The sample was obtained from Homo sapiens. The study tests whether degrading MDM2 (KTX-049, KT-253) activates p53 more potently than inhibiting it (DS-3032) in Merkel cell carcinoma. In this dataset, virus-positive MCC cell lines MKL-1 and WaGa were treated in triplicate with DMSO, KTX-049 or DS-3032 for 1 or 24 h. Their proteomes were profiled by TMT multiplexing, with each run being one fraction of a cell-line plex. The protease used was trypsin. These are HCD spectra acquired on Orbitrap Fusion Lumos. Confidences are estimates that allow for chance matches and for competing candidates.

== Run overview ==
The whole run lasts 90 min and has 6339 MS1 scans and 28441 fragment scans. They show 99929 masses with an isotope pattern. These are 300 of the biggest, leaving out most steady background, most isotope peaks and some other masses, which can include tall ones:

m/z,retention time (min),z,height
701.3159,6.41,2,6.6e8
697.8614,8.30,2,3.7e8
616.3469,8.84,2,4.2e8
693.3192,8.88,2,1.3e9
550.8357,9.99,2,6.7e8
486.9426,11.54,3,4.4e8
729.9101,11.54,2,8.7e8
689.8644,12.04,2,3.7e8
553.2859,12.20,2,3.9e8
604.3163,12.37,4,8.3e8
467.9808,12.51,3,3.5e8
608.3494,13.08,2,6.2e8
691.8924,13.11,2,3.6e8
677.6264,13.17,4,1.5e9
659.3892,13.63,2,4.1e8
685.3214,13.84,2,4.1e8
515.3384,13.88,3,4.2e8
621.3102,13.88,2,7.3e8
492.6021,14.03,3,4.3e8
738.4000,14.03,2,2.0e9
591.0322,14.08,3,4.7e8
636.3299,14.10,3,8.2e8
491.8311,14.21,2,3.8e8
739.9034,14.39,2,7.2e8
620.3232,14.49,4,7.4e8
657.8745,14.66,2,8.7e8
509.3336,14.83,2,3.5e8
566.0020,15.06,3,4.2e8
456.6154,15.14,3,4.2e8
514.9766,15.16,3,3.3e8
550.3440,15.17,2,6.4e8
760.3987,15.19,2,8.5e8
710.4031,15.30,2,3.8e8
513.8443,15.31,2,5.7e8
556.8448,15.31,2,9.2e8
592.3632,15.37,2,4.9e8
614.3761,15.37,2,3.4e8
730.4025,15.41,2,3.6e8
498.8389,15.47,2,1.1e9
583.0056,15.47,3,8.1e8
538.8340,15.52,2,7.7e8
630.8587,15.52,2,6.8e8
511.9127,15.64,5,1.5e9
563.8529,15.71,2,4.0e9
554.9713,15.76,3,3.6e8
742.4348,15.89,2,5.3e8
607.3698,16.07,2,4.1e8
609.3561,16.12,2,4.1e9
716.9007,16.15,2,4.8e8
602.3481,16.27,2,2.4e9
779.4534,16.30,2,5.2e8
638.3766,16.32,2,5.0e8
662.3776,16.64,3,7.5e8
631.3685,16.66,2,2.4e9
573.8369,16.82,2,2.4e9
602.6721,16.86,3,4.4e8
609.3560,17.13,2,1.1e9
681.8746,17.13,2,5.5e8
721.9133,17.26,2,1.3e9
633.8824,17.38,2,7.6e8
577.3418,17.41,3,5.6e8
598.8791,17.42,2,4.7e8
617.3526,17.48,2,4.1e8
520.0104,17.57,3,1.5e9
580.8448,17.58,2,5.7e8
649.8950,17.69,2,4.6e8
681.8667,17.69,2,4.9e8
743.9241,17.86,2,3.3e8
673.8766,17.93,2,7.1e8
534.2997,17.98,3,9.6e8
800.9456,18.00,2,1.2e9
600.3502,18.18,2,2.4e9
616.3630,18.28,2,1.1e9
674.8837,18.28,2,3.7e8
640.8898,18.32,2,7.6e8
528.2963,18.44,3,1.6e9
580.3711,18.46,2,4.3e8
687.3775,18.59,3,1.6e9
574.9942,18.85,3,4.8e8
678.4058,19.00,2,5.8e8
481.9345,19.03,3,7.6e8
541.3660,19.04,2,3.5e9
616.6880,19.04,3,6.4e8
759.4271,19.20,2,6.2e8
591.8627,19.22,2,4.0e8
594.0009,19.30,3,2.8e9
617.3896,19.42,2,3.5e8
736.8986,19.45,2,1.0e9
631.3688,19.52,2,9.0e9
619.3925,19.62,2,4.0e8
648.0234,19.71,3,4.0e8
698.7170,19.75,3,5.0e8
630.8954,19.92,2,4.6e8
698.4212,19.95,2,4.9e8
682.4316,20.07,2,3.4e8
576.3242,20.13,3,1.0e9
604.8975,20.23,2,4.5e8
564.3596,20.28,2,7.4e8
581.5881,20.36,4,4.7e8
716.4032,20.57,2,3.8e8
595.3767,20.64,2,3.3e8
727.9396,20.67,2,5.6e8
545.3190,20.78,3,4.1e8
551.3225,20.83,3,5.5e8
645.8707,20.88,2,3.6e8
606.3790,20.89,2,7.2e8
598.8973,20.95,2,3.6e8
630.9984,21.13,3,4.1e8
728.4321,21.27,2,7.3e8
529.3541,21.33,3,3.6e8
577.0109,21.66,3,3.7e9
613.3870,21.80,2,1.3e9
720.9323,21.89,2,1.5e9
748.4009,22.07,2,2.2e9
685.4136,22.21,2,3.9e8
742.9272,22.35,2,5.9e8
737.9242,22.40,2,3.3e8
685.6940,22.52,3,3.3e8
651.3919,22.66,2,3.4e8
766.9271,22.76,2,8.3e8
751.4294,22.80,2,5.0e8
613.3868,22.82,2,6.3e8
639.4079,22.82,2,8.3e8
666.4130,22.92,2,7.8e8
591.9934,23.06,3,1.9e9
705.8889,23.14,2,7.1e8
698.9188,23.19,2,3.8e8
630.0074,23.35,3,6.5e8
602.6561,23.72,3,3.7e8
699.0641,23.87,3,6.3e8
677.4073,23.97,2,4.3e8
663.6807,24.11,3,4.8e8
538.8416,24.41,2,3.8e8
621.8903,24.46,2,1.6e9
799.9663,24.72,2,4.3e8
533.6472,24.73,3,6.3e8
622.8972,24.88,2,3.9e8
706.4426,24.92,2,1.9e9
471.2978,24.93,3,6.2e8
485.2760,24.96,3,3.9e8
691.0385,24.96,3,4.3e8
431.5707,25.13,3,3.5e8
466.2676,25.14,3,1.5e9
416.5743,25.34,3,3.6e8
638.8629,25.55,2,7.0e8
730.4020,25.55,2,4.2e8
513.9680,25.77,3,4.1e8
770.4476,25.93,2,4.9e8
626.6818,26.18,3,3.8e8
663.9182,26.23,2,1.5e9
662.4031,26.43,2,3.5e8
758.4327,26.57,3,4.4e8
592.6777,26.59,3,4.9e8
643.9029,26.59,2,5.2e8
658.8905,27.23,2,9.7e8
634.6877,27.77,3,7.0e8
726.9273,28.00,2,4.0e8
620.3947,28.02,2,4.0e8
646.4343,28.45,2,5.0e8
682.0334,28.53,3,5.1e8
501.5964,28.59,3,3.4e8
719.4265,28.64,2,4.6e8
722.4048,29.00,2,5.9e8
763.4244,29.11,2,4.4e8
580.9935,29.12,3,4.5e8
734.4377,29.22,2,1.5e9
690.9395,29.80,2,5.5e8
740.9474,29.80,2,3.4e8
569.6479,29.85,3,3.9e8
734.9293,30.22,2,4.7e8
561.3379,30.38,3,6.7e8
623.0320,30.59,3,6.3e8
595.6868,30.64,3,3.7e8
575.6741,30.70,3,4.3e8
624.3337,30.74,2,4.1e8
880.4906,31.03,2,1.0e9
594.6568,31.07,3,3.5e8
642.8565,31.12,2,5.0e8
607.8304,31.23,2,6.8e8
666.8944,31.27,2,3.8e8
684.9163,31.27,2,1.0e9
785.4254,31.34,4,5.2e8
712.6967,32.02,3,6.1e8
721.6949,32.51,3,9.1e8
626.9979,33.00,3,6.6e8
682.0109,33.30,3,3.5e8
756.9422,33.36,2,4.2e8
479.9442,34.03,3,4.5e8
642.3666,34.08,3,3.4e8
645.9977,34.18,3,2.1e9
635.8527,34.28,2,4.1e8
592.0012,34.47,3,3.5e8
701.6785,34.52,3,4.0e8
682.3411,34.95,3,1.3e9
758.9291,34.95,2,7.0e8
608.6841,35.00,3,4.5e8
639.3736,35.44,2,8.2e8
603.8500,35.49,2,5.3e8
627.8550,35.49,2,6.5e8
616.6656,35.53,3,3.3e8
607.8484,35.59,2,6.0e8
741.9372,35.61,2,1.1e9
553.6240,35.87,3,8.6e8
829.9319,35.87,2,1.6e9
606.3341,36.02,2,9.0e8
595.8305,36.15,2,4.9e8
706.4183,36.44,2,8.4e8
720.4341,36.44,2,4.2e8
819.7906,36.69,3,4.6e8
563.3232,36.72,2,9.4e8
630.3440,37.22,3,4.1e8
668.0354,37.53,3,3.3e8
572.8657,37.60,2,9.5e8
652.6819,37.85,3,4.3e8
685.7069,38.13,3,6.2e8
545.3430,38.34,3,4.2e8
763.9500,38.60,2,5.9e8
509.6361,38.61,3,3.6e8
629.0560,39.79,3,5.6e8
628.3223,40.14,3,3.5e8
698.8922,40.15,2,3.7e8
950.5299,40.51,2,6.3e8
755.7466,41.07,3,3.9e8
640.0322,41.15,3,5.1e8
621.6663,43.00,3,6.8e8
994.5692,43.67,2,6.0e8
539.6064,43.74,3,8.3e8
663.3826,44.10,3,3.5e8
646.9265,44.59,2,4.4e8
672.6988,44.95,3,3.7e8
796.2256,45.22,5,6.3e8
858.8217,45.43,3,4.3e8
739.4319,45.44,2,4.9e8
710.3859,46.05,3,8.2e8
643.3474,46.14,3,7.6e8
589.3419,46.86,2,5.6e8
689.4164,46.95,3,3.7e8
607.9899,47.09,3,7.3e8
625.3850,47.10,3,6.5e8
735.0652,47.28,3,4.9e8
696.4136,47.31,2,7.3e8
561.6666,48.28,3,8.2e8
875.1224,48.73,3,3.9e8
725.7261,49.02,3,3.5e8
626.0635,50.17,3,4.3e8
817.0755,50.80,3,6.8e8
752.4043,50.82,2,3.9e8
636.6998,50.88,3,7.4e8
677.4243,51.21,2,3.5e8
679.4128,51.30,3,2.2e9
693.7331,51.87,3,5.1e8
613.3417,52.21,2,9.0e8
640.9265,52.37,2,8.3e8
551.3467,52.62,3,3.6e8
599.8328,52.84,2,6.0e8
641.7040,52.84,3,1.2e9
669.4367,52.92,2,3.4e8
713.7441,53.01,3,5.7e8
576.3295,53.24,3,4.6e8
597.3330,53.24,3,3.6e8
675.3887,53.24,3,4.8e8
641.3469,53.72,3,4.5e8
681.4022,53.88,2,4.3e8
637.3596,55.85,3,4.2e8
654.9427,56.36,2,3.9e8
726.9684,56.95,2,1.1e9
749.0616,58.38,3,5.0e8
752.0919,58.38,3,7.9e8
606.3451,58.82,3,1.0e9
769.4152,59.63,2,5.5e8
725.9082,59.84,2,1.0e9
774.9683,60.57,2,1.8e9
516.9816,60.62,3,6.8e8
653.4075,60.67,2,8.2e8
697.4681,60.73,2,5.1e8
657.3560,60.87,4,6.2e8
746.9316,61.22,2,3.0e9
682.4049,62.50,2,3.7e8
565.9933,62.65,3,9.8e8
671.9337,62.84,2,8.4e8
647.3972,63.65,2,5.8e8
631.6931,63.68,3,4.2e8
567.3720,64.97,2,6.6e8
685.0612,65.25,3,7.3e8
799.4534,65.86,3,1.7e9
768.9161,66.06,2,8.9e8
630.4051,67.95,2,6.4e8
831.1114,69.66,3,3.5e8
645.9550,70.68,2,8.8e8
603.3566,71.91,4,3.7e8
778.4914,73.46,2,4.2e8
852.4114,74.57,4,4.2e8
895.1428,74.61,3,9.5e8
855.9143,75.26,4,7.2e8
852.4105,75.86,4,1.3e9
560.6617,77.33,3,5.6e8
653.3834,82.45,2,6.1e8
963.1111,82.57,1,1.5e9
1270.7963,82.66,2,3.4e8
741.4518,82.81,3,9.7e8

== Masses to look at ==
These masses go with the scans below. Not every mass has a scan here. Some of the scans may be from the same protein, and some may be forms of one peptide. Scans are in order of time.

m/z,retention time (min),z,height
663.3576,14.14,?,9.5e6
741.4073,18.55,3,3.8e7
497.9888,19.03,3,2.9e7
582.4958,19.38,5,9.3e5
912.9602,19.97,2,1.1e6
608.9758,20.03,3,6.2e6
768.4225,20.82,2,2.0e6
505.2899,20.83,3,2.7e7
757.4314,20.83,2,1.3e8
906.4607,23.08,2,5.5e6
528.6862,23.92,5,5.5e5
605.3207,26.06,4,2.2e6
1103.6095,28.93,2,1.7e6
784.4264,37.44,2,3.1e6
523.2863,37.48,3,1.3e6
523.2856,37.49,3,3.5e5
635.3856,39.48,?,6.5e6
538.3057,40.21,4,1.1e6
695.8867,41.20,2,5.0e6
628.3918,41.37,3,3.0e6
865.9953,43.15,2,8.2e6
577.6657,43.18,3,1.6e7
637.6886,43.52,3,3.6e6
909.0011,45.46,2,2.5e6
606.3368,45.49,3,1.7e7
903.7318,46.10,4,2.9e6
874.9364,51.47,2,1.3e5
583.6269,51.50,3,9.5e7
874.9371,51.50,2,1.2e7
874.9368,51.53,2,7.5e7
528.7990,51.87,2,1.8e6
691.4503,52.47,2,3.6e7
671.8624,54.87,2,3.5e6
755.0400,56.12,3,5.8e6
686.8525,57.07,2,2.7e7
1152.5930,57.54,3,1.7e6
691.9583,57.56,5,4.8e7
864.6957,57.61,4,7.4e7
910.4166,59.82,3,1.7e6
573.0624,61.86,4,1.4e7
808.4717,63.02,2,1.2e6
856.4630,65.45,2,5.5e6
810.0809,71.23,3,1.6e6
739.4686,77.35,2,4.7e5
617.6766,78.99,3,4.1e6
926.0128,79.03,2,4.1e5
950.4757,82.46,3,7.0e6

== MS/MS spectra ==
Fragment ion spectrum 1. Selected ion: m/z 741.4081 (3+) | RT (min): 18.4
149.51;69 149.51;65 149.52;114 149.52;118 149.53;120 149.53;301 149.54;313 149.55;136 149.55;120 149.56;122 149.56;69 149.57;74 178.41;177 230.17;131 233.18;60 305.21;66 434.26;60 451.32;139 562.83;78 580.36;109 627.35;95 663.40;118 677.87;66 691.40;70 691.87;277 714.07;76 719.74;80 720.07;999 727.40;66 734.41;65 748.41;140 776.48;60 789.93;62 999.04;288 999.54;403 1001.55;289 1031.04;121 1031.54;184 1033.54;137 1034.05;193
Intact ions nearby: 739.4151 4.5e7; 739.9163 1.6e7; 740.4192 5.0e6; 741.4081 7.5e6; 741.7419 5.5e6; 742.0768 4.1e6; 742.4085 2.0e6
Assignment: [+304.2071]-EK[+304.2071]EEEELM[+15.9949]EK[+304.2071]
Match confidence: confident
Protein: Protein Red (IK, Q13123)
Annotation: 720.07 [precursor-CH4SO³⁺]; 691.87 [b6²⁺]; 748.41 [b7²⁺]; 451.32 [y1]; 663.40 [y3-CH4SO]; 580.36 [y2]; 627.35 [b5²⁺]; 562.83 [b4²⁺]; 727.40 [y3]; 305.21 [cleaved tag]; 776.48 [y4-CH4SO]; 434.26 [b1]

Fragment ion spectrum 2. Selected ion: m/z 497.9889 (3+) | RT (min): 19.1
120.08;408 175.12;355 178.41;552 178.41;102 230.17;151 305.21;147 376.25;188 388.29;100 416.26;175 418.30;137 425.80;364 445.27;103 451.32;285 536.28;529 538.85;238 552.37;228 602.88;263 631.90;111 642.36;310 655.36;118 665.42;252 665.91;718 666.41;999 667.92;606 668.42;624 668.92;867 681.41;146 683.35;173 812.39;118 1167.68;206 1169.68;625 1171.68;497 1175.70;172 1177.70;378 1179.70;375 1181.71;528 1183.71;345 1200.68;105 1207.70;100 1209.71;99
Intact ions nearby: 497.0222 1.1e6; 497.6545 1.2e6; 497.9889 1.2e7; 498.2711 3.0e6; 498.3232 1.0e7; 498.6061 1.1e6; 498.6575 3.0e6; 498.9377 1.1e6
Assignment: [+304.2071]-LK[+304.2071]PEQIR
Match confidence: fairly confident
Protein: Protein Wiz (WIZ, O95785)
Annotation: 425.80 [b2²⁺]; 175.12 [y1]; 642.36 [y5]; 602.88 [b5²⁺]; 538.85 [b4²⁺]; 416.26 [y3]; 305.21 [cleaved tag]; 418.30 [b1]

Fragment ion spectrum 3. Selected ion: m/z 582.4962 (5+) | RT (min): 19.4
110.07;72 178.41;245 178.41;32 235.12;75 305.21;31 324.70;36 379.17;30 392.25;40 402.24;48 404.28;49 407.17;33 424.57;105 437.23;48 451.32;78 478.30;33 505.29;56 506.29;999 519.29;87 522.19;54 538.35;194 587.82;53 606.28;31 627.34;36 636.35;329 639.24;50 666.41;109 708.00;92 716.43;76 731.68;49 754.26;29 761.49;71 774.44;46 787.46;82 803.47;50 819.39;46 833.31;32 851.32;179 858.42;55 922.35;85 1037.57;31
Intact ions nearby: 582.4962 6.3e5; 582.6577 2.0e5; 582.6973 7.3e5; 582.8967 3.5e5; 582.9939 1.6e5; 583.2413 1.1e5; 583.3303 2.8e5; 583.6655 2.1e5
Assignment: [+304.2071]-SNPLAPDGHDVDDPHSFHQSK[+304.2071]
Match confidence: confident
Protein: Protein Red (IK, Q13123)
Annotation: 506.29 [b2]; 636.35 [y8²⁺]; 538.35 [y2]; 666.41 [y3]; 424.57 [y8³⁺]; 708.00 [y16³⁺]; 519.29 [y6²⁺]; 787.46 [b5]; 451.32 [y1]; 716.43 [b4]; 235.12 [PH internal]; 110.07 [immonium H]; 858.42 [y12²⁺]; 522.19 [PDGHD internal]; 587.82 [y7²⁺]; 803.47 [y4]; 731.68 [y17³⁺]; 402.24 [y4²⁺]; 819.39 [b13²⁺]; 392.25 [b1]; 324.70 [y3-H2O²⁺]; 627.34 [y8-H2O²⁺]; 478.30 [a2]; 407.17 [PDGH internal]; 305.21 [cleaved tag]; 606.28 [PHSFH internal]; 1037.57 [y6]

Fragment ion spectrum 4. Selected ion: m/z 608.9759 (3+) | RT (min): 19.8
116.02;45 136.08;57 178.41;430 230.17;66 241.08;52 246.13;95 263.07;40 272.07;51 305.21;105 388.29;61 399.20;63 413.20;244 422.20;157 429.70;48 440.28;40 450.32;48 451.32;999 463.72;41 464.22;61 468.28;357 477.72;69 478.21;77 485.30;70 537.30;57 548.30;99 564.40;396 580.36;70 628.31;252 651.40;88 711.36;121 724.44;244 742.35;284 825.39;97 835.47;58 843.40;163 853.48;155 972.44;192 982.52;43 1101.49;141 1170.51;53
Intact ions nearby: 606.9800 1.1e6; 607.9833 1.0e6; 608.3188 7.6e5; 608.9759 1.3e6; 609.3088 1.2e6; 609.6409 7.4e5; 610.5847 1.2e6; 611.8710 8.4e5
Assignment: [+304.2071]-YC[+57.0215]NTEEC[+57.0215]LK[+304.2071]
Match confidence: confident
Protein: AT-rich interactive domain-containing protein 4B (ARID4B, Q4LE39)
Annotation: 451.32 [y1]; 564.40 [y2]; 468.28 [b1]; 742.35 [b3]; 628.31 [b2]; 724.44 [y3]; 972.44 [b5]; 843.40 [b4]; 853.48 [y4]; 1101.49 [b6]; 305.21 [cleaved tag]; 825.39 [b4-H2O]; 835.47 [y4-H2O]; 136.08 [immonium Y]; 982.52 [y5]; 440.28 [a1]

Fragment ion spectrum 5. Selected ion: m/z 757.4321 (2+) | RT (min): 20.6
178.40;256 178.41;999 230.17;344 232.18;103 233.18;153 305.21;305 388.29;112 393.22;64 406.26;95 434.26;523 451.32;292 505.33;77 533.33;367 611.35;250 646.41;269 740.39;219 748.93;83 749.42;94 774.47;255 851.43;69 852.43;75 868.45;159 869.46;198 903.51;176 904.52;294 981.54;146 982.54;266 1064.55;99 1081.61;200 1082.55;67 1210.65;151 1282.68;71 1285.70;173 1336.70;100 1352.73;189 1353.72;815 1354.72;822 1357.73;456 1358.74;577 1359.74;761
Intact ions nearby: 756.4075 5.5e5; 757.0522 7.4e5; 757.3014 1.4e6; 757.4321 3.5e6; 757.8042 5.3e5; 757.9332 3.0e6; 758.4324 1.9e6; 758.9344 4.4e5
Assignment: [+304.2071]-EVLQEC[+57.0215]K[+304.2071]
Match confidence: confident
Protein: Protein Dr1 (DR1, Q01658)
Annotation: 434.26 [b1]; 533.33 [b2]; 305.21 [cleaved tag]; 451.32 [y1]; 646.41 [b3]; 774.47 [b4]; 611.35 [y2]; 740.39 [y3]; 903.51 [b5]; 868.45 [y4]; 981.54 [y5]; 406.26 [a1]; 505.33 [a2]; 852.43 [y4-NH3 M+1]; 851.43 [y4-NH3]

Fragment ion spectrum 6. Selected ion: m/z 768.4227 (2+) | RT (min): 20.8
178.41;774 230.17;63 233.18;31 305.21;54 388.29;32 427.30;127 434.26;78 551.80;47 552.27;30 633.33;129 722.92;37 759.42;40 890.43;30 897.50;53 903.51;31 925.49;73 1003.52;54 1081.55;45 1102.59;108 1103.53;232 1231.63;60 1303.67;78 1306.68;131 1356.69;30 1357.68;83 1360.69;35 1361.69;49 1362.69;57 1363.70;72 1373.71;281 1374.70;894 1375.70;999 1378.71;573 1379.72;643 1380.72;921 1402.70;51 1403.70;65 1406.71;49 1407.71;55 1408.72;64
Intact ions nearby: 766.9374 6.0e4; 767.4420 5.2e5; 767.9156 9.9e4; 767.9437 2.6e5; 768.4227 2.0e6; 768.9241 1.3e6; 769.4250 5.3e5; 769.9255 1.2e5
Assignment: [+304.2071]-EVLQEC[+57.0215]K[+304.2071], carrying a sodium ion in place of a proton (+21.982 Da) at an undetermined site
Match confidence: tentative
Protein: Protein Dr1 (DR1, Q01658), if the peptide is right
Annotation: 1102.59 [y6]; 434.26 [b1]; 925.49 [b5]; 305.21 [cleaved tag]; 1003.52 [y5]; 897.50 [a5]; 551.80 [y6²⁺]; 759.42 [precursor-H2O²⁺]; 890.43 [y4]

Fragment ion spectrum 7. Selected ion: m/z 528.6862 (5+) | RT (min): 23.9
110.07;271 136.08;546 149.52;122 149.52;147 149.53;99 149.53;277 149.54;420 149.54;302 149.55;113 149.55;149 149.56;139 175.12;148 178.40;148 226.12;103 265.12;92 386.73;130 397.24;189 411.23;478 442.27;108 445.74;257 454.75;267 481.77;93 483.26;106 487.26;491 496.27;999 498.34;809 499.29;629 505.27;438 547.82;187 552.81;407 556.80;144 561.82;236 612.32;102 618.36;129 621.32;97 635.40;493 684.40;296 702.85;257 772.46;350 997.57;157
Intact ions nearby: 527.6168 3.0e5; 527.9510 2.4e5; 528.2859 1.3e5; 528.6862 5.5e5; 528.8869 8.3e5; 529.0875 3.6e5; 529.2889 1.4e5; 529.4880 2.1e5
Assignment: [+304.2071]-HLEHSTIIYEDPQHHPLLR
Match confidence: confident
Protein: DDB1- and CUL4-associated factor 7 (DCAF7, P61962)
Annotation: 496.27 [b6-H2O²⁺]; 498.34 [y4]; 499.29 [y8²⁺]; 136.08 [immonium Y]; 635.40 [y5]; 411.23 [b4²⁺]; 505.27 [b6²⁺]; 552.81 [b7-H2O²⁺]; 772.46 [y6]; 684.40 [b3]; 110.07 [immonium H]; 454.75 [b5²⁺]; 445.74 [b5-H2O²⁺]; 702.85 [y11²⁺]; 561.82 [b7²⁺]; 997.57 [y8]; 175.12 [y1]; 556.80 [y9²⁺]; 386.73 [y6²⁺]; 618.36 [b8²⁺]; 442.27 [b1]; 226.12 [PQ internal]; 612.32 [y10-H2O²⁺]; 621.32 [y10²⁺]

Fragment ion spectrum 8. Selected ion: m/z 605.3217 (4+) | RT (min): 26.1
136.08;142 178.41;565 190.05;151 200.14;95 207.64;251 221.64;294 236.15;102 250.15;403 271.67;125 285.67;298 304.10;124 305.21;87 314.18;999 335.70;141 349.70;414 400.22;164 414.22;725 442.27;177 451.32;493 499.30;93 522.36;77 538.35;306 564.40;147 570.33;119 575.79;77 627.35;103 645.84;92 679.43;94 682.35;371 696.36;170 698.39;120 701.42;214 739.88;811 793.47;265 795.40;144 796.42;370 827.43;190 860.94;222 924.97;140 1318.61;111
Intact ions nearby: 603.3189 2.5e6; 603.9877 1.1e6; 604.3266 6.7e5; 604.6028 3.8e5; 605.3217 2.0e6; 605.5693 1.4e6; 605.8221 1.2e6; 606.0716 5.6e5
Assignment: [+304.2071]-HGAGAEISTVNPEQYSK[+304.2071] + a sodium ion in place of a proton (+21.982 Da) (site open)
Match confidence: fairly confident
Protein: Phosphatidylinositol 5-phosphate 4-kinase type-2 alpha (PIP4K2A, P48426) (or a close relative)
Annotation: 314.18 [b4²⁺]; 739.88 [y10²⁺]; 414.22 [b6²⁺]; 451.32 [y1]; 349.70 [b5²⁺]; 250.15 [b2²⁺]; 796.42 [y11²⁺]; 538.35 [y2]; 285.67 [b3²⁺]; 221.64 [b1²⁺]; 860.94 [y12²⁺]; 701.42 [y3]; 827.43 [b6]; 442.27 [b1]; 696.36 [y9²⁺]; 795.40 [b13²⁺]; 136.08 [immonium Y]; 924.97 [y14²⁺]; 698.39 [b5]; 570.33 [b3]; 627.35 [b4]; 499.30 [b2]; 645.84 [y8²⁺]; 305.21 [cleaved tag]

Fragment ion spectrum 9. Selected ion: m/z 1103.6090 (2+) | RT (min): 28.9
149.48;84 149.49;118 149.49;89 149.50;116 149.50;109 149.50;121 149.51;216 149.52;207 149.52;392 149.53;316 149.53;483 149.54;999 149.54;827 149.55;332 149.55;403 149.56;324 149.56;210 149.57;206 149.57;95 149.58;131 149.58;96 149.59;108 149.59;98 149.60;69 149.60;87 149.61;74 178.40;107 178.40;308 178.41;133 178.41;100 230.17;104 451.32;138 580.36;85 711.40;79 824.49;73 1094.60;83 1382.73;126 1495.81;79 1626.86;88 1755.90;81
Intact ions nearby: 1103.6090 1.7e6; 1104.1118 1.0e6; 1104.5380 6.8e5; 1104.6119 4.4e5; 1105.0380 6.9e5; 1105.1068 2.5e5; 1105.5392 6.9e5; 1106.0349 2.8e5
Relative to scan 1, this peptide measures about 16.00 Da lighter. Shared peaks include that scan's y1 and y2. Moved by the same mass: that scan's y3 to 711.40.
Assignment: [+304.2071]-EK[+304.2071]EEEELMEK[+304.2071]
Match confidence: leaning
Protein: Protein Red (IK, Q13123), if the peptide is right
Annotation: 451.32 [y1]; 1382.73 [b6]; 1626.86 [b8]; 580.36 [y2]; 1094.60 [precursor-H2O²⁺]; 1755.90 [b9]; 711.40 [y3]; 1495.81 [b7]; 824.49 [y4]

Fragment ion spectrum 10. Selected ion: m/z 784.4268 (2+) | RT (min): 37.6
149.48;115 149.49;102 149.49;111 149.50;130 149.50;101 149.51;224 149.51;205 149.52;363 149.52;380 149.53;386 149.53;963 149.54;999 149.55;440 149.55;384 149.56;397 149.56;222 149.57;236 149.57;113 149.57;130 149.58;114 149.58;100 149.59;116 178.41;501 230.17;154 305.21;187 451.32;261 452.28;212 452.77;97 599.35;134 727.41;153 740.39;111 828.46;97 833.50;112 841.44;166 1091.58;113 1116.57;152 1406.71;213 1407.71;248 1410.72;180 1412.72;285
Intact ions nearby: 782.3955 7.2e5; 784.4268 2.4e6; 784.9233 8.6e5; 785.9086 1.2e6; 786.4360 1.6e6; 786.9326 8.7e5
Assignment: [+304.2071]-FFQTC[+57.0215]EK[+304.2071]
Match confidence: fairly confident
Protein: Solute carrier family 53 member 1 (XPR1, Q9UBH6)
Annotation: 451.32 [y1]; 452.28 [b1]; 305.21 [cleaved tag]; 841.44 [y4]; 727.41 [b3]; 1116.57 [y6]; 599.35 [b2]; 740.39 [y3]; 828.46 [b4]

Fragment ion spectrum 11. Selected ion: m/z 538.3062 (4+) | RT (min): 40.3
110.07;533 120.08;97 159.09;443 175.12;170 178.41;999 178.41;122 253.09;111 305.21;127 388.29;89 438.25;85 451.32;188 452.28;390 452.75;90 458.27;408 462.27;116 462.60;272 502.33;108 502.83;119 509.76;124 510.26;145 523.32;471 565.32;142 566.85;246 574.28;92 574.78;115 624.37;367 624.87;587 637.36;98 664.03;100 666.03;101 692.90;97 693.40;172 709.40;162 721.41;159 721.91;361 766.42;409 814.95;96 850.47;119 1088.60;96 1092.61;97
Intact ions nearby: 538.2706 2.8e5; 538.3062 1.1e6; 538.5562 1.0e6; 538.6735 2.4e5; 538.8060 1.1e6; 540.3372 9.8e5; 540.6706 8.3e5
Assignment: [+304.2071]-FAWGHDELK[+304.2071]PVSR
Match confidence: confident
Protein: Endoplasmic reticulum mannosyl-oligosaccharide 1,2-alpha-mannosidase (MAN1B1, Q9UKM7)
Annotation: 110.07 [immonium H]; 523.32 [b2]; 159.09 [immonium W]; 766.42 [b4]; 458.27 [y4]; 452.28 [b1]; 624.37 [y8²⁺]; 566.85 [y7²⁺]; 175.12 [y1]; 709.40 [b3]; 721.41 [y10²⁺]; 510.26 [b6²⁺ M+1]; 305.21 [cleaved tag]; 509.76 [b6²⁺]; 502.83 [y6²⁺ M+1]; 462.27 [y9³⁺]; 574.78 [b7²⁺ M+1]; 253.09 [HD internal]; 502.33 [y6²⁺]; 692.90 [y9²⁺]; 120.08 [immonium F]; 574.28 [b7²⁺]

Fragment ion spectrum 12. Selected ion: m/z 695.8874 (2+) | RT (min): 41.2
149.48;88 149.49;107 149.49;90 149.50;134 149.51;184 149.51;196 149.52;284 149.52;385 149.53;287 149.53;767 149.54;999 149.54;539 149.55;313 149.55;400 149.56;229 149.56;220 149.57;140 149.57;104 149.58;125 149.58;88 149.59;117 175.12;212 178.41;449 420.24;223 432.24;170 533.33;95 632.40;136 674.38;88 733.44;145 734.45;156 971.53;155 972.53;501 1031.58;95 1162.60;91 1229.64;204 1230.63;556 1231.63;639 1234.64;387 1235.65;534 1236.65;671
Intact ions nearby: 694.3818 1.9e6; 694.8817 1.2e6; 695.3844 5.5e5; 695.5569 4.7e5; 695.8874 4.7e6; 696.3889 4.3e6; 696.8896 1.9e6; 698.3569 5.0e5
Assignment: [+304.2071]-DIVTPEAWR
Match confidence: fairly confident
Protein: AT-rich interactive domain-containing protein 1B (ARID1B, Q8NFD5)
Annotation: 420.24 [b1]; 175.12 [y1]; 432.24 [y3]; 971.53 [y8]; 733.44 [b4]; 632.40 [b3]; 533.33 [b2]

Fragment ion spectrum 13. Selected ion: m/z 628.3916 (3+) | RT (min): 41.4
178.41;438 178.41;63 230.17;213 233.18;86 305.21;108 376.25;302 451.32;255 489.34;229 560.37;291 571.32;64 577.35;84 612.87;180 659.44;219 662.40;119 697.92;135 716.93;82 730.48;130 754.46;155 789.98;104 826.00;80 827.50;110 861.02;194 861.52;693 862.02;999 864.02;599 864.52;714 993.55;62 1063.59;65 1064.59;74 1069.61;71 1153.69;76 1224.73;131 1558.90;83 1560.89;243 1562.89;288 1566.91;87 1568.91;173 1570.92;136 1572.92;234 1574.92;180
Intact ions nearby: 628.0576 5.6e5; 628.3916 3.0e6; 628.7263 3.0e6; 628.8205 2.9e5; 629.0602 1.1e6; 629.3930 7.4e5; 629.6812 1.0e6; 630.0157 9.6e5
Assignment: [+304.2071]-IAAVLTDSFPLK[+304.2071]
Match confidence: tentative
Other possibilities: [+304.2071]-ALARITGIGLGGRAPR (doubtful)
Another sequence also explains some of the peaks.
Protein: Alpha-tocopherol transfer protein (TTPA, P49638), if the peptide is right
Annotation under the best match: 560.37 [b3]; 451.32 [y1]; 489.34 [b2]; 659.44 [b4]; 612.87 [y8²⁺]; 697.92 [y10²⁺]; 1224.73 [y8]; 662.40 [y9²⁺]; 305.21 [cleaved tag]; 993.55 [y6-NH3]

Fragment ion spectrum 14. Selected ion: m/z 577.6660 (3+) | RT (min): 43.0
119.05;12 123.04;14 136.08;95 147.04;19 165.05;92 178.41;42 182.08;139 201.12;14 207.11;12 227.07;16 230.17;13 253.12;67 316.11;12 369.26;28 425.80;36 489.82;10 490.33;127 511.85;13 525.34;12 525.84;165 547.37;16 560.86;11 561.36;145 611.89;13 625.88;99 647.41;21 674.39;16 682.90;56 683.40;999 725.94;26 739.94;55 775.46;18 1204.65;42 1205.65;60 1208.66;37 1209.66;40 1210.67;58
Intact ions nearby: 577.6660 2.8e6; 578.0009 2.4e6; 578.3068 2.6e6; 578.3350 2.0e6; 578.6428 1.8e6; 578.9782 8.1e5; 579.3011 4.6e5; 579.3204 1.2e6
Assignment: [+304.2071]-K[+304.2071]LEAAEDIAY
Match confidence: confident
Protein: Prohibitin 1 (PHB1, P35232)
Annotation: 683.40 [b7²⁺]; 525.84 [b4²⁺]; 561.36 [b5²⁺]; 182.08 [y1]; 490.33 [b3²⁺]; 625.88 [b6²⁺]; 136.08 [immonium Y]; 253.12 [y2]; 739.94 [b8²⁺]; 425.80 [b2²⁺]; 369.26 [b1²⁺]; 775.46 [b9²⁺]; 674.39 [b7-H2O²⁺]; 316.11 [AED internal]

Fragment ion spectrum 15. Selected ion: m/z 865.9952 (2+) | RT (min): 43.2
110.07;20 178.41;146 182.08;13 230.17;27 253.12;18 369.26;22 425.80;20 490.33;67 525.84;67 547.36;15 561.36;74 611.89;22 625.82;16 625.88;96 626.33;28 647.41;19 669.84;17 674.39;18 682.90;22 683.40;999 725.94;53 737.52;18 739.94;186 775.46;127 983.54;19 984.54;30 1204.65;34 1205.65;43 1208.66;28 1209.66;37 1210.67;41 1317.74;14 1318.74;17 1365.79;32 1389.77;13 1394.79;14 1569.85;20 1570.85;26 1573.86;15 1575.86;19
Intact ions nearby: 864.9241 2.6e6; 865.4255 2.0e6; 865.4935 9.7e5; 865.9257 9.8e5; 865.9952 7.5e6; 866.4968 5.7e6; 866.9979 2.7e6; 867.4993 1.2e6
Same neutral mass as scan 14, at another charge and at about the same time. Shared peaks include scan 14's b5²⁺, b6²⁺, b7²⁺, b8²⁺, b9²⁺, y1 and y2.
Assignment: [+304.2071]-K[+304.2071]LEAAEDIAY
Match confidence: confident
Protein: Prohibitin 1 (PHB1, P35232)
Annotation: 683.40 [b7²⁺]; 739.94 [b8²⁺]; 775.46 [b9²⁺]; 625.88 [b6²⁺]; 561.36 [b5²⁺]; 1365.79 [b7]; 674.39 [b7-H2O²⁺]; 737.52 [b1]; 253.12 [y2]; 182.08 [y1]

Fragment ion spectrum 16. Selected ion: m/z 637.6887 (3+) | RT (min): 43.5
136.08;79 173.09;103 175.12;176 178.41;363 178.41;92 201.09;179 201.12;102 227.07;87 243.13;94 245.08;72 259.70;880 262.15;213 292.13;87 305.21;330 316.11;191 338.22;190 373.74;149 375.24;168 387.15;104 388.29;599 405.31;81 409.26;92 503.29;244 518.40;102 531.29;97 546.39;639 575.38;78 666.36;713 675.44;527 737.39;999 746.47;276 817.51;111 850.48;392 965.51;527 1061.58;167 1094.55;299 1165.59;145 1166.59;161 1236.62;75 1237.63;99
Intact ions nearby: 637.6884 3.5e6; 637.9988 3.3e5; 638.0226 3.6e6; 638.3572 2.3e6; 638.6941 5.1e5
Assignment: K[+304.2071]LEAAEDIAYQLSR
Match confidence: fairly confident
Other possibilities: [+304.2071]-KLEAAEDIAYQLSR (doubtful)
Same sequence; the site is what is uncertain.
Protein: Prohibitin 1 (PHB1, P35232)
Annotation under the best match: 737.39 [y6]; 666.36 [y5]; 546.39 [b2]; 675.44 [b3]; 965.51 [y8]; 850.48 [y7]; 305.21 [cleaved tag]; 1094.55 [y9]; 746.47 [b4]; 503.29 [y4]; 262.15 [y2]; 316.11 [AED internal]; 338.22 [b3²⁺]; 201.09 [EA internal]; 175.12 [y1]; 375.24 [y3]; 1061.58 [b7]; 1166.59 [y10 M+1]; 373.74 [b4²⁺]; 1165.59 [y10]; 817.51 [b5]; 387.15 [AAED internal]; 173.09 [EA-CO internal]; 518.40 [a2]; 201.12 [LS internal]; 1237.63 [y11 M+1]; 531.29 [b7²⁺]; 243.13 [LE internal]; 409.26 [b5²⁺]; 227.07 [ED-H2O internal]; 292.13 [YQ internal]; 405.31 [a1]; 136.08 [immonium Y]; 1236.62 [y11]; 245.08 [ED internal]

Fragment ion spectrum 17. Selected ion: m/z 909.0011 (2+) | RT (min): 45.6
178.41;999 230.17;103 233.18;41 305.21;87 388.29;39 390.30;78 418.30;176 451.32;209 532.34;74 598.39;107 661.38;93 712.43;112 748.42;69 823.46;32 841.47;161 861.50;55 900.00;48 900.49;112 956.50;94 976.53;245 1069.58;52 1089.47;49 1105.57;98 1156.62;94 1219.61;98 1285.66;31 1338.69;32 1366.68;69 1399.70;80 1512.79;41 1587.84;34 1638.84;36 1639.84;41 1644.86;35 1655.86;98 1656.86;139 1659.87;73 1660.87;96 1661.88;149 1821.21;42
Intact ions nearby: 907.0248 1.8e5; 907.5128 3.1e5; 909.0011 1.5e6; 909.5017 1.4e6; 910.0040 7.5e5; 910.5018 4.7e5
Assignment: [+304.2071]-LNESLDENFK[+304.2071]
Match confidence: confident
Protein: BAR/IMD domain-containing adapter protein 2-like 1 (BAIAP2L1, Q9UHR4)
Annotation: 976.53 [b6]; 451.32 [y1]; 418.30 [b1]; 841.47 [y4]; 900.49 [precursor-NH3²⁺]; 712.43 [y3]; 598.39 [y2]; 1219.61 [b8]; 1105.57 [b7]; 1156.62 [y7]; 956.50 [y5]; 661.38 [b3]; 305.21 [cleaved tag]; 1399.70 [y9]; 390.30 [a1]; 532.34 [b2]; 1366.68 [b9]; 748.42 [b4]; 861.50 [b5]; 1069.58 [y6]; 900.00 [precursor-H2O²⁺]; 1338.69 [a9]; 823.46 [y4-H2O]; 1285.66 [y8]

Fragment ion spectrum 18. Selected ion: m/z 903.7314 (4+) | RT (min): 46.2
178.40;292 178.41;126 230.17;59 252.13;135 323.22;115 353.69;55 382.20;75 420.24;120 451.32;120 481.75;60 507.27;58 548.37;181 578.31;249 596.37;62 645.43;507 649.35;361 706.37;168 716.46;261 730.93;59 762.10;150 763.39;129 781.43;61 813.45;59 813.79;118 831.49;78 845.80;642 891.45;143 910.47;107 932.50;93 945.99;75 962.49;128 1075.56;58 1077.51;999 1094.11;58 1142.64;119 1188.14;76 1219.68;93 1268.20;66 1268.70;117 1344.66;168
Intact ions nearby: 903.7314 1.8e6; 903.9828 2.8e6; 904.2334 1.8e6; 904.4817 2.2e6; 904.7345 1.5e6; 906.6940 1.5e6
Assignment: [+304.2071]-DSAAGGQADPPGPPLLSK[+304.2071]PGDEDDAPPK[+304.2071]
Match confidence: confident
Protein: AT-rich interactive domain-containing protein 1B (ARID1B, Q8NFD5)
Annotation: 1077.51 [b9]; 845.80 [y19³⁺]; 645.43 [y3]; 649.35 [b4]; 716.46 [y4]; 578.31 [b3]; 548.37 [y2]; 706.37 [b5]; 1344.66 [y10]; 762.10 [y16³⁺]; 891.45 [b7]; 252.13 [PPG internal]; 763.39 [b6]; 962.49 [b8]; 451.32 [y1]; 420.24 [b1]; 1142.64 [y16²⁺]; 813.79 [y18³⁺ M+1]; 1268.70 [y19²⁺ M+1]; 323.22 [y3²⁺]; 932.50 [y12²⁺]; 1219.68 [y18²⁺]; 831.49 [y5]; 1268.20 [y19²⁺]; 813.45 [y18³⁺]; 507.27 [b2]; 1075.56 [y7]; 1094.11 [y15²⁺]

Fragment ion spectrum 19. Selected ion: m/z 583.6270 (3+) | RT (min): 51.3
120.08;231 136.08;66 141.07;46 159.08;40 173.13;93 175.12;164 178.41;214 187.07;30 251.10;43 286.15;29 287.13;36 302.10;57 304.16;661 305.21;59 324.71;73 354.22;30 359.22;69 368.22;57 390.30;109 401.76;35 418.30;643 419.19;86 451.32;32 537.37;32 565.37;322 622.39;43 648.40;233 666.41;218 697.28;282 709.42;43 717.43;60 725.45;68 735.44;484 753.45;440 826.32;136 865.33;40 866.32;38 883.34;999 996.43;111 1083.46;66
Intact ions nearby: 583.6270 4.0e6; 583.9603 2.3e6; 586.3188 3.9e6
Assignment: [+304.2071]-IFTSIGEDYDER
Match confidence: confident
Protein: Prohibitin 1 (PHB1, P35232)
Annotation: 883.34 [y7]; 304.16 [y2]; 418.30 [b1]; 735.44 [b4-H2O]; 753.45 [b4]; 565.37 [b2]; 697.28 [y5]; 648.40 [b3-H2O]; 120.08 [immonium F]; 666.41 [b3]; 175.12 [y1]; 826.32 [y6]; 996.43 [y8]; 390.30 [a1]; 419.19 [y3]; 725.45 [a4]; 1083.46 [y9]; 136.08 [immonium Y]; 305.21 [cleaved tag]; 302.10 [GED internal]; 159.08 [GE-CO internal]; 865.33 [y7-H2O]; 866.32 [y7-NH3]; 287.13 [y2-NH3]; 537.37 [a2]; 187.07 [GE internal]; 286.15 [y2-H2O]

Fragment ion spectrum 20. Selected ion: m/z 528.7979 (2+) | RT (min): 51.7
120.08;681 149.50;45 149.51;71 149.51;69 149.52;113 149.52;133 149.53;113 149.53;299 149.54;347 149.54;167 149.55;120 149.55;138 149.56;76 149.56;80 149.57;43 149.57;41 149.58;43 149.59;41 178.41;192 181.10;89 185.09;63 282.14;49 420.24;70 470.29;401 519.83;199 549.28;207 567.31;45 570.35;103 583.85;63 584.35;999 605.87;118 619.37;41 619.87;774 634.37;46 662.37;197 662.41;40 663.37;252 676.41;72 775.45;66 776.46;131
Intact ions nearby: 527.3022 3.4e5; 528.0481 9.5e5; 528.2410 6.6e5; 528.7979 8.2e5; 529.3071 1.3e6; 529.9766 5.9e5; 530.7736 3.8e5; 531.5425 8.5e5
Assignment: none found

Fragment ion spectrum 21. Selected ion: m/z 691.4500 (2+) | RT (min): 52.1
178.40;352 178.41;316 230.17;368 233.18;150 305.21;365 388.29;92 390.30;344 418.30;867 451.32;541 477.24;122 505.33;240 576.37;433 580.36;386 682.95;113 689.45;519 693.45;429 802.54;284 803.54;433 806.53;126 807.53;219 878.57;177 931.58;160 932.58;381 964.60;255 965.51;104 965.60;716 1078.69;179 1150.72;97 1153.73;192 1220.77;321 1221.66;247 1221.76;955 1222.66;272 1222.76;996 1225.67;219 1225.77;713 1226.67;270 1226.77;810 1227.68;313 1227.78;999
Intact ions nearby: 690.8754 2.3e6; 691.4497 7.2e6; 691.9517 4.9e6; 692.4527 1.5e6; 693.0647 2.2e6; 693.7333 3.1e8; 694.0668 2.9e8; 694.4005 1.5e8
Assignment: [+304.2071]-ISAIIEK[+304.2071]
Match confidence: fairly confident
Other possibilities: [+304.2071]-ISAILEK[+304.2071] (doubtful)
The sequence fits with Ile and with Leu.
Protein: Protein Red (IK, Q13123) (or a close relative)
Annotation under the best match: 418.30 [b1]; 451.32 [y1]; 689.45 [b4]; 576.37 [b3]; 693.45 [y3]; 580.36 [y2]; 305.21 [cleaved tag]; 390.30 [a1]; 802.54 [b5]; 964.60 [y6]; 505.33 [b2]; 931.58 [b6]; 806.53 [y4]

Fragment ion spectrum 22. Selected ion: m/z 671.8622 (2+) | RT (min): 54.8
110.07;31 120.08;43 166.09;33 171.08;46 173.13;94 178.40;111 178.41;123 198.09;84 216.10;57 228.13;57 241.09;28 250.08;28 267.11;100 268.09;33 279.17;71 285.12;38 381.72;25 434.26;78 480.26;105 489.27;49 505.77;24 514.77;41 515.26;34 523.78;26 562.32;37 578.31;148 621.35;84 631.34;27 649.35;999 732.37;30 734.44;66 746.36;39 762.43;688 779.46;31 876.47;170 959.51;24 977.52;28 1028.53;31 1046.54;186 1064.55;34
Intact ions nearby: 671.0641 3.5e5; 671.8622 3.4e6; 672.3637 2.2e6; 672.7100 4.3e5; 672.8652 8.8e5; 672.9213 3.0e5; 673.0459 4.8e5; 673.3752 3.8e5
Assignment: [+304.2071]-ESGAINTSLF
Match confidence: confident
Protein: Kinesin-like protein KIF22 (KIF22, Q14807)
Annotation: 649.35 [b4]; 762.43 [b5]; 1046.54 [b8-H2O]; 876.47 [b6]; 578.31 [b3]; 198.09 [NT-H2O internal]; 621.35 [a4]; 434.26 [b1]; 279.17 [y2]; 734.44 [a5]; 228.13 [IN internal]; 216.10 [NT internal]; 120.08 [immonium F]; 1064.55 [b8]; 166.09 [y1]; 977.52 [b7]; 631.34 [b4-H2O]; 959.51 [b7-H2O]

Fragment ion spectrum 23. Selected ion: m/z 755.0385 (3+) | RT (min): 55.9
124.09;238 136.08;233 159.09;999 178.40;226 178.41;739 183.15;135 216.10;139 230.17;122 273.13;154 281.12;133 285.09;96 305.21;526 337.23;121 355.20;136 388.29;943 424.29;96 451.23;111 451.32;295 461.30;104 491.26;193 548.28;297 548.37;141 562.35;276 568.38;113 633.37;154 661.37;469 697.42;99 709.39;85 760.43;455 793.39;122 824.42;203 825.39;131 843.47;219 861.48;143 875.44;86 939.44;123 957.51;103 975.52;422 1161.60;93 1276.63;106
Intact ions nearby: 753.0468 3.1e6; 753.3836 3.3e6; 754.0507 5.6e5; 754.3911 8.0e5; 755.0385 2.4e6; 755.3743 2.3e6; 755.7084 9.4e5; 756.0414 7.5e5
Assignment: not identified

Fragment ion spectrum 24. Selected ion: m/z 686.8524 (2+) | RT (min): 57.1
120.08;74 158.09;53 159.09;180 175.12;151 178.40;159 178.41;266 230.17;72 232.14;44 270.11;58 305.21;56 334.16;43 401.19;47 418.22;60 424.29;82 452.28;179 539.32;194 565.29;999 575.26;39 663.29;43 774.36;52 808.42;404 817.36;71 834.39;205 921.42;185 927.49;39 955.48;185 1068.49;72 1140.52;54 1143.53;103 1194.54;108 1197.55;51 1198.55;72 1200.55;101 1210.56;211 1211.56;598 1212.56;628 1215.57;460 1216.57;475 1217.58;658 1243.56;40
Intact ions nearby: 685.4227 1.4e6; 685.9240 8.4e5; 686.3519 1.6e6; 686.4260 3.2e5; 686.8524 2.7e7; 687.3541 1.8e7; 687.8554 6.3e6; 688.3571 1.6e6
Assignment: [+304.2071]-FSPGDFWGR
Match confidence: confident
Protein: Ribosomal protein S6 kinase beta-1 (RPS6KB1, P23443)
Annotation: 565.29 [y4]; 808.42 [b5]; 834.39 [y7]; 539.32 [b2]; 921.42 [y8]; 955.48 [b6]; 159.09 [immonium W]; 452.28 [b1]; 175.12 [y1]; 424.29 [a1]; 120.08 [immonium F]; 817.36 [y7-NH3]; 418.22 [y3]; 270.11 [PGD internal]; 305.21 [cleaved tag]; 158.09 [y1-NH3]; 401.19 [y3-NH3]; 232.14 [y2]; 334.16 [FW internal]; 663.29 [y5-NH3]; 927.49 [a6]

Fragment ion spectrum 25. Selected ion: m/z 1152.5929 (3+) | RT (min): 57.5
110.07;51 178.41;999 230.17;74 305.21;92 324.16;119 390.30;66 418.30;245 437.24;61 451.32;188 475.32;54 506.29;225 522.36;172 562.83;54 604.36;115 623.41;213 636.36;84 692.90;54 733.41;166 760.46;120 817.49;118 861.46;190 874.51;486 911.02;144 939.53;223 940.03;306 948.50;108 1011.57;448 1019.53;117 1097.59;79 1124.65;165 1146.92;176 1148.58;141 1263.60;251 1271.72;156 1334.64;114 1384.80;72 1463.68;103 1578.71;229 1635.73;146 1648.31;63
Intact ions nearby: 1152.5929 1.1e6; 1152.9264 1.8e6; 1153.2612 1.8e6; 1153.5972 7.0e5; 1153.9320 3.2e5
Assignment: [+304.2071]-IGEEQSAEDAEDGPPELLFIHGGHTAK[+304.2071]
Match confidence: confident
Protein: Histone-binding protein RBBP7 (RBBP7, Q16576)
Annotation: 874.51 [y6]; 1011.57 [y7]; 940.03 [y15²⁺ M+1]; 1263.60 [b9]; 418.30 [b1]; 1578.71 [b12]; 506.29 [y7²⁺]; 939.53 [y15²⁺]; 623.41 [y3]; 861.46 [b5]; 451.32 [y1]; 1146.92 [precursor-NH3³⁺]; 522.36 [y2]; 733.41 [b4]; 1124.65 [y8]; 1271.72 [y9]; 1635.73 [b13]; 911.02 [y14²⁺]; 1148.58 [b8]; 760.46 [y4]; 324.16 [PPE internal]; 817.49 [y5]; 1019.53 [b7]; 604.36 [b3]; 1334.64 [b10]; 948.50 [b6]; 1463.68 [b11]; 305.21 [cleaved tag]; 636.36 [y9²⁺]; 1384.80 [y10]; 390.30 [a1]; 437.24 [PPEL internal]; 692.90 [y10²⁺]; 562.83 [y8²⁺]; 475.32 [b2]; 110.07 [immonium H]

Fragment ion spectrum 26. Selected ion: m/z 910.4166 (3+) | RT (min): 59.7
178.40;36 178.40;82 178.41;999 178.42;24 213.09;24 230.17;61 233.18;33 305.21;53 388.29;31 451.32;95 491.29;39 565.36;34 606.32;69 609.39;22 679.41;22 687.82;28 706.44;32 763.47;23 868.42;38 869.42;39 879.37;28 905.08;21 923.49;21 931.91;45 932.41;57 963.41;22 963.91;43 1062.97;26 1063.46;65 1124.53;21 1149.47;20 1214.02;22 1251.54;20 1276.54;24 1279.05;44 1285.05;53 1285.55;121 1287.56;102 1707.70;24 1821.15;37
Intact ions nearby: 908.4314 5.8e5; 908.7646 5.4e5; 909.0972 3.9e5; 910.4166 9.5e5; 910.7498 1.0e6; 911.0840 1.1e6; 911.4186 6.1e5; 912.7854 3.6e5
Assignment: [+304.2071]-WDFDTQEEYSEYMNNK[+304.2071] with a sodium ion in place of a proton (+21.982 Da) (unlocalised)
Match confidence: tentative
Protein: Protein Red (IK, Q13123), if the peptide is right
Annotation: 451.32 [y1]; 606.32 [b2]; 305.21 [cleaved tag]; 491.29 [b1]; 869.42 [b4 M+1]; 868.42 [b4]; 565.36 [y2]; 687.82 [y8²⁺]; 679.41 [y3]; 1124.53 [y6]

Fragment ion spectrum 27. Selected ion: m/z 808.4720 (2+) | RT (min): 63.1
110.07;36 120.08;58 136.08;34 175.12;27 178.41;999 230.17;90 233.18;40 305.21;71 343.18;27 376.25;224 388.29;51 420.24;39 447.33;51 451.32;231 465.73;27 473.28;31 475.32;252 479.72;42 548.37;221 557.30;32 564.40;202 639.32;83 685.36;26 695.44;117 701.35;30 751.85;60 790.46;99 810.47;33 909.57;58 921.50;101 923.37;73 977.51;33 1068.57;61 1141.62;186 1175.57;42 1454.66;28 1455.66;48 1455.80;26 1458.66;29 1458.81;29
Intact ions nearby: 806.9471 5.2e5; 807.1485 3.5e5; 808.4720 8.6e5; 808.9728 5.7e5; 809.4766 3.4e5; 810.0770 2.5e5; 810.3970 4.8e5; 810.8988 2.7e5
Assignment: [+304.2071]-AVPSFDFPK[+304.2071]
Match confidence: confident
Protein: Serine/threonine-protein kinase ULK1 (ULK1, O75385)
Annotation: 475.32 [b2]; 451.32 [y1]; 376.25 [b1]; 548.37 [y2]; 1141.62 [y7]; 695.44 [y3]; 921.50 [b6]; 305.21 [cleaved tag]; 1068.57 [b7]; 120.08 [immonium F]; 447.33 [a2]; 810.47 [y4]

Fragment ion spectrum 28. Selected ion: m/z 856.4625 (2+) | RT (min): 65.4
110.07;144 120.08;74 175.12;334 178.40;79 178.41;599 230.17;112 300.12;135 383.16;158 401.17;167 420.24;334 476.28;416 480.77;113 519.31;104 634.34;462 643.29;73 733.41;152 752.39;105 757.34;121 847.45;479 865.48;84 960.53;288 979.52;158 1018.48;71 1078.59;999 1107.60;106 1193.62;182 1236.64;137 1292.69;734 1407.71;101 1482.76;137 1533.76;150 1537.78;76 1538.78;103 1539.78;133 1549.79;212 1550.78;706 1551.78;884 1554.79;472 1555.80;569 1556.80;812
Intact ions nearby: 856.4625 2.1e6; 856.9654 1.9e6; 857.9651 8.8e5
Assignment: [+304.2071]-DVDVNLFESTIR
Match confidence: confident
Protein: Endoplasmic reticulum mannosyl-oligosaccharide 1,2-alpha-mannosidase (MAN1B1, Q9UKM7)
Annotation: 1078.59 [y9]; 1292.69 [y11]; 847.45 [b5]; 634.34 [b3]; 476.28 [y4]; 175.12 [y1]; 420.24 [b1]; 960.53 [b6]; 1193.62 [y10]; 979.52 [y8]; 733.41 [b4]; 1236.64 [b8]; 1107.60 [b7]; 752.39 [y6]; 519.31 [b2]; 865.48 [y7]; 120.08 [immonium F]

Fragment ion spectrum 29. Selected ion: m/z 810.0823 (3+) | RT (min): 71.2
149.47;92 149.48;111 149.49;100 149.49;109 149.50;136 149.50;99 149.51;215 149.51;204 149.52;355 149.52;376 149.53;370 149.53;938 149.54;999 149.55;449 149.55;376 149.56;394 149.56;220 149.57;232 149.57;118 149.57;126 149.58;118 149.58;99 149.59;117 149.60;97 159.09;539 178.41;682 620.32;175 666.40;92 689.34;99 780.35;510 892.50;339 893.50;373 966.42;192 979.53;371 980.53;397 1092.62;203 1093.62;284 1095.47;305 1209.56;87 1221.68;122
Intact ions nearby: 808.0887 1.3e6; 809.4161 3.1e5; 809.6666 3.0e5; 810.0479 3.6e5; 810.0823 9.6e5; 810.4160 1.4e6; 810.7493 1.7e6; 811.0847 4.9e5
Assignment: [+304.2071]-AEDC[+57.0215]WELQISPELLAHGR
Match confidence: fairly confident
Protein: Kinesin-like protein KIF22 (KIF22, Q14807)
Annotation: 159.09 [immonium W]; 780.35 [b4]; 980.53 [y9 M+1]; 893.50 [y8 M+1]; 979.53 [y9]; 892.50 [y8]; 1095.47 [b6]; 1092.62 [y10]; 966.42 [b5]; 620.32 [b3]; 666.40 [y6]

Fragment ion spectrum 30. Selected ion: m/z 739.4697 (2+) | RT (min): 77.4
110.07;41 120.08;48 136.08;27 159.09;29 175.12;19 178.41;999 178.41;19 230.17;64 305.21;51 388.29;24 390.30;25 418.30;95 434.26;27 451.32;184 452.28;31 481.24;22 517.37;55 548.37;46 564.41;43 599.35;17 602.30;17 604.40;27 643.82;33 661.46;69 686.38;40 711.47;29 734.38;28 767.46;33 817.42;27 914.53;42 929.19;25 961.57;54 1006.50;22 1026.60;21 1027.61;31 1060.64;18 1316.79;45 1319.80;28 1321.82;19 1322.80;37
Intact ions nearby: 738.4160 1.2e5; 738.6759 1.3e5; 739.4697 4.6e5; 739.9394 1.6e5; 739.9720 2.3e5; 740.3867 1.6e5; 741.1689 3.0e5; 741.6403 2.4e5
Assignment: [+304.2071]-LVSYFIK[+304.2071]
Match confidence: confident
Protein: Uridine phosphorylase 1 (UPP1, Q16831)
Annotation: 451.32 [y1]; 418.30 [b1]; 517.37 [b2]; 961.57 [y5]; 305.21 [cleaved tag]; 120.08 [immonium F]; 564.41 [y2]; 914.53 [b5]; 767.46 [b4]; 1027.61 [b6]; 711.47 [y3]; 136.08 [immonium Y]; 604.40 [b3]; 390.30 [a1]; 1060.64 [y6]

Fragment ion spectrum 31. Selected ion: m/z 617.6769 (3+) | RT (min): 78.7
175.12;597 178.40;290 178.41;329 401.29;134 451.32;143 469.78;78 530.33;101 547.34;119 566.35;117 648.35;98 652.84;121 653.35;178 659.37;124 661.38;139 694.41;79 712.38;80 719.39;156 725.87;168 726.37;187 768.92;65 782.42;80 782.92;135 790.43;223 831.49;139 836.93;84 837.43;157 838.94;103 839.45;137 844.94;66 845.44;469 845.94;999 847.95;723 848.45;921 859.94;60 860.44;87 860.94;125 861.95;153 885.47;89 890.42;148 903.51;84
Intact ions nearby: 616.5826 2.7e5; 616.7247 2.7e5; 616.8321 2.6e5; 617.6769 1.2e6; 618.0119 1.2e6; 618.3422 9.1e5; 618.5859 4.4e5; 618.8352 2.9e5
Assignment: [+304.2071]-LENLGIPEEELLR and a sodium ion in place of a proton (+21.982 Da), position not fixed by the fragments
Match confidence: fairly confident
Protein: Protein Dr1 (DR1, Q01658)
Annotation: 175.12 [y1]; 653.35 [y11²⁺ M+1]; 890.42 [y7-NH3]; 831.49 [b5]; 661.38 [b3]; 401.29 [y3]; 659.37 [y5]; 652.84 [y11²⁺]; 547.34 [b2]; 530.33 [y4]

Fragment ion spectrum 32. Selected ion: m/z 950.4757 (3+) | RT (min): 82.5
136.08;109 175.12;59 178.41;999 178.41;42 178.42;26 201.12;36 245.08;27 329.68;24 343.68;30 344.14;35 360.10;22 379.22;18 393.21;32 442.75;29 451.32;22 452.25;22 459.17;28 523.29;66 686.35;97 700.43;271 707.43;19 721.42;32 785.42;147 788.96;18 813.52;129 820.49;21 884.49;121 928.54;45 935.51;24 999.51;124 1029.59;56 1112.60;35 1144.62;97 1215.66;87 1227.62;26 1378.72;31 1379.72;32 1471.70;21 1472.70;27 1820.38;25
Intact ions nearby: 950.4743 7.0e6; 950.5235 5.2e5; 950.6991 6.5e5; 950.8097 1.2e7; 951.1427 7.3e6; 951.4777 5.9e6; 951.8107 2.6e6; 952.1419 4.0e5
Assignment: [+304.2071]-M[+15.9949]AYVVDLDDEYADTDIPTTLIR
Match confidence: confident
Protein: Protein Red (IK, Q13123)
Annotation: 700.43 [y6]; 785.42 [b4]; 813.52 [y7]; 999.51 [b6]; 884.49 [b5]; 136.08 [immonium Y]; 686.35 [b3]; 1144.62 [y10]; 1215.66 [y11]; 523.29 [b2]; 175.12 [y1]; 1029.59 [y9]; 928.54 [y8]; 1112.60 [b7]; 344.14 [DLD internal]; 721.42 [b4-CH4SO]; 1379.72 [y12 M+1]; 1378.72 [y12]; 459.17 [DLDD internal]; 1472.70 [b10 M+1]; 245.08 [DE internal]; 1227.62 [b8]; 935.51 [b6-CH4SO]; 360.10 [DDE internal]; 452.25 [b1]; 1471.70 [b10]; 820.49 [b5-CH4SO]

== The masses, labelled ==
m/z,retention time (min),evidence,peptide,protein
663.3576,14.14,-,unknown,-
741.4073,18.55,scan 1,[+304.2071]-EK[+304.2071]EEEELM[+15.9949]EK[+304.2071],IK
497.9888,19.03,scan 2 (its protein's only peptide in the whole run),[+304.2071]-LK[+304.2071]PEQIR,WIZ (rests on one peptide)
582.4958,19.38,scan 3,[+304.2071]-SNPLAPDGHDVDDPHSFHQSK[+304.2071],IK
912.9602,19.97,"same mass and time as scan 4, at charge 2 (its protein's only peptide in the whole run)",[+304.2071]-YC[+57.0215]NTEEC[+57.0215]LK[+304.2071],ARID4B (rests on one peptide)
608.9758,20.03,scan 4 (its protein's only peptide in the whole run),[+304.2071]-YC[+57.0215]NTEEC[+57.0215]LK[+304.2071],ARID4B (rests on one peptide)
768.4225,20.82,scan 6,[+304.2071]-EVLQEC[+57.0215]K[+304.2071] with a sodium ion in place of a proton (+21.982 Da) (unlocalised) (only a guess),"DR1, if the peptide is right"
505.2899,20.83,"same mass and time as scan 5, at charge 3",[+304.2071]-EVLQEC[+57.0215]K[+304.2071],DR1
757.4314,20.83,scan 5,[+304.2071]-EVLQEC[+57.0215]K[+304.2071],DR1
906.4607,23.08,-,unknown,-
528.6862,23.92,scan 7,[+304.2071]-HLEHSTIIYEDPQHHPLLR,DCAF7
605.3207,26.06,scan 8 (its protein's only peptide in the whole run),[+304.2071]-HGAGAEISTVNPEQYSK[+304.2071] with a sodium ion in place of a proton (+21.982 Da); the site is not settled,PIP4K2A (or a close relative) (rests on one peptide)
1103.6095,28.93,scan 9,[+304.2071]-EK[+304.2071]EEEELMEK[+304.2071] (uncertain),"IK, if the peptide is right"
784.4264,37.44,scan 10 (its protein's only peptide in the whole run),[+304.2071]-FFQTC[+57.0215]EK[+304.2071],XPR1 (rests on one peptide)
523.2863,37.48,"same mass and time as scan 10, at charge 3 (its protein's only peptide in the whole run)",[+304.2071]-FFQTC[+57.0215]EK[+304.2071],XPR1 (rests on one peptide)
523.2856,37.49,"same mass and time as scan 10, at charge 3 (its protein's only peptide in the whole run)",[+304.2071]-FFQTC[+57.0215]EK[+304.2071],XPR1 (rests on one peptide)
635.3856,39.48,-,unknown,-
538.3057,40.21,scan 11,[+304.2071]-FAWGHDELK[+304.2071]PVSR,MAN1B1
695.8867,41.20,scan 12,[+304.2071]-DIVTPEAWR,ARID1B
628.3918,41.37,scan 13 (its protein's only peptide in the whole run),[+304.2071]-IAAVLTDSFPLK[+304.2071] (only a guess),"TTPA, if the peptide is right (rests on one peptide)"
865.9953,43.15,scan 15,[+304.2071]-K[+304.2071]LEAAEDIAY,PHB1
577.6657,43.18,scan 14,[+304.2071]-K[+304.2071]LEAAEDIAY,PHB1
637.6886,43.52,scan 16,K[+304.2071]LEAAEDIAYQLSR (site uncertain),PHB1
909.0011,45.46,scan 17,[+304.2071]-LNESLDENFK[+304.2071],BAIAP2L1
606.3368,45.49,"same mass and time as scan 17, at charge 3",[+304.2071]-LNESLDENFK[+304.2071],BAIAP2L1
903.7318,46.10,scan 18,[+304.2071]-DSAAGGQADPPGPPLLSK[+304.2071]PGDEDDAPPK[+304.2071],ARID1B
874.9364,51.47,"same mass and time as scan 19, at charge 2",[+304.2071]-IFTSIGEDYDER,PHB1
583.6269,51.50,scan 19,[+304.2071]-IFTSIGEDYDER,PHB1
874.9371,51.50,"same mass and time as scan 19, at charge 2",[+304.2071]-IFTSIGEDYDER,PHB1
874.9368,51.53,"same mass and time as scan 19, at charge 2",[+304.2071]-IFTSIGEDYDER,PHB1
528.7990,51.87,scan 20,unknown,-
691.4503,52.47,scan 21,[+304.2071]-ISAIIEK[+304.2071],IK (or a close relative)
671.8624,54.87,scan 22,[+304.2071]-ESGAINTSLF,KIF22
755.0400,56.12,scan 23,unknown,-
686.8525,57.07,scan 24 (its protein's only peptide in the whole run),[+304.2071]-FSPGDFWGR,RPS6KB1 (rests on one peptide)
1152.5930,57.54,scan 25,[+304.2071]-IGEEQSAEDAEDGPPELLFIHGGHTAK[+304.2071],RBBP7
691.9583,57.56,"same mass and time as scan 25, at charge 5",[+304.2071]-IGEEQSAEDAEDGPPELLFIHGGHTAK[+304.2071],RBBP7
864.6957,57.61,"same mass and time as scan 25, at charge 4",[+304.2071]-IGEEQSAEDAEDGPPELLFIHGGHTAK[+304.2071],RBBP7
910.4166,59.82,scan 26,[+304.2071]-WDFDTQEEYSEYMNNK[+304.2071] with a sodium ion in place of a proton (+21.982 Da); the site is not settled (only a guess),"IK, if the peptide is right"
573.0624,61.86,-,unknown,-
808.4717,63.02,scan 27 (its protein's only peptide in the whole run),[+304.2071]-AVPSFDFPK[+304.2071],ULK1 (rests on one peptide)
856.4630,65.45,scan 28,[+304.2071]-DVDVNLFESTIR,MAN1B1
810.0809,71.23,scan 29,[+304.2071]-AEDC[+57.0215]WELQISPELLAHGR,KIF22
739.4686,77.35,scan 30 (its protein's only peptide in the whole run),[+304.2071]-LVSYFIK[+304.2071],UPP1 (rests on one peptide)
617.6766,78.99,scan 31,[+304.2071]-LENLGIPEEELLR with a sodium ion in place of a proton (+21.982 Da); the site is not settled,DR1
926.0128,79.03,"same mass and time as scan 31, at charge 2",[+304.2071]-LENLGIPEEELLR + a sodium ion in place of a proton (+21.982 Da) (site open),DR1
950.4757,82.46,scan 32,[+304.2071]-M[+15.9949]AYVVDLDDEYADTDIPTTLIR,IK

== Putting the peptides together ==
- Scans 1, 3, 21 and 32: 4 peptides of Protein Red (IK, Q13123). These scans cover residues 10-30, 182-191, 237-258 and 535-541 of its 557 residues. 1 of the peptides could also come from a close relative. Scans 9 and 26 may belong here too.
- Scans 5 and 31: 2 peptides of Protein Dr1 (DR1, Q01658). These scans cover residues 89-95 and 108-120 of its 176 residues. Scan 6 may belong here too.
- Scans 11 and 28: 2 peptides of Endoplasmic reticulum mannosyl-oligosaccharide 1,2-alpha-mannosidase (MAN1B1, Q9UKM7). These scans cover residues 267-279 and 323-334 of its 699 residues.
- Scans 12 and 18: 2 peptides of AT-rich interactive domain-containing protein 1B (ARID1B, Q8NFD5). These scans cover residues 247-274 and 1700-1708 of its 2319 residues.
- Scans 14, 15, 16 and 19: 3 peptides of Prohibitin 1 (PHB1, P35232). These scans cover residues 106-117 and 240-253 of its 272 residues.
- Scans 22 and 29: 2 peptides of Kinesin-like protein KIF22 (KIF22, Q14807). These scans cover residues 293-302 and 572-589 of its 665 residues.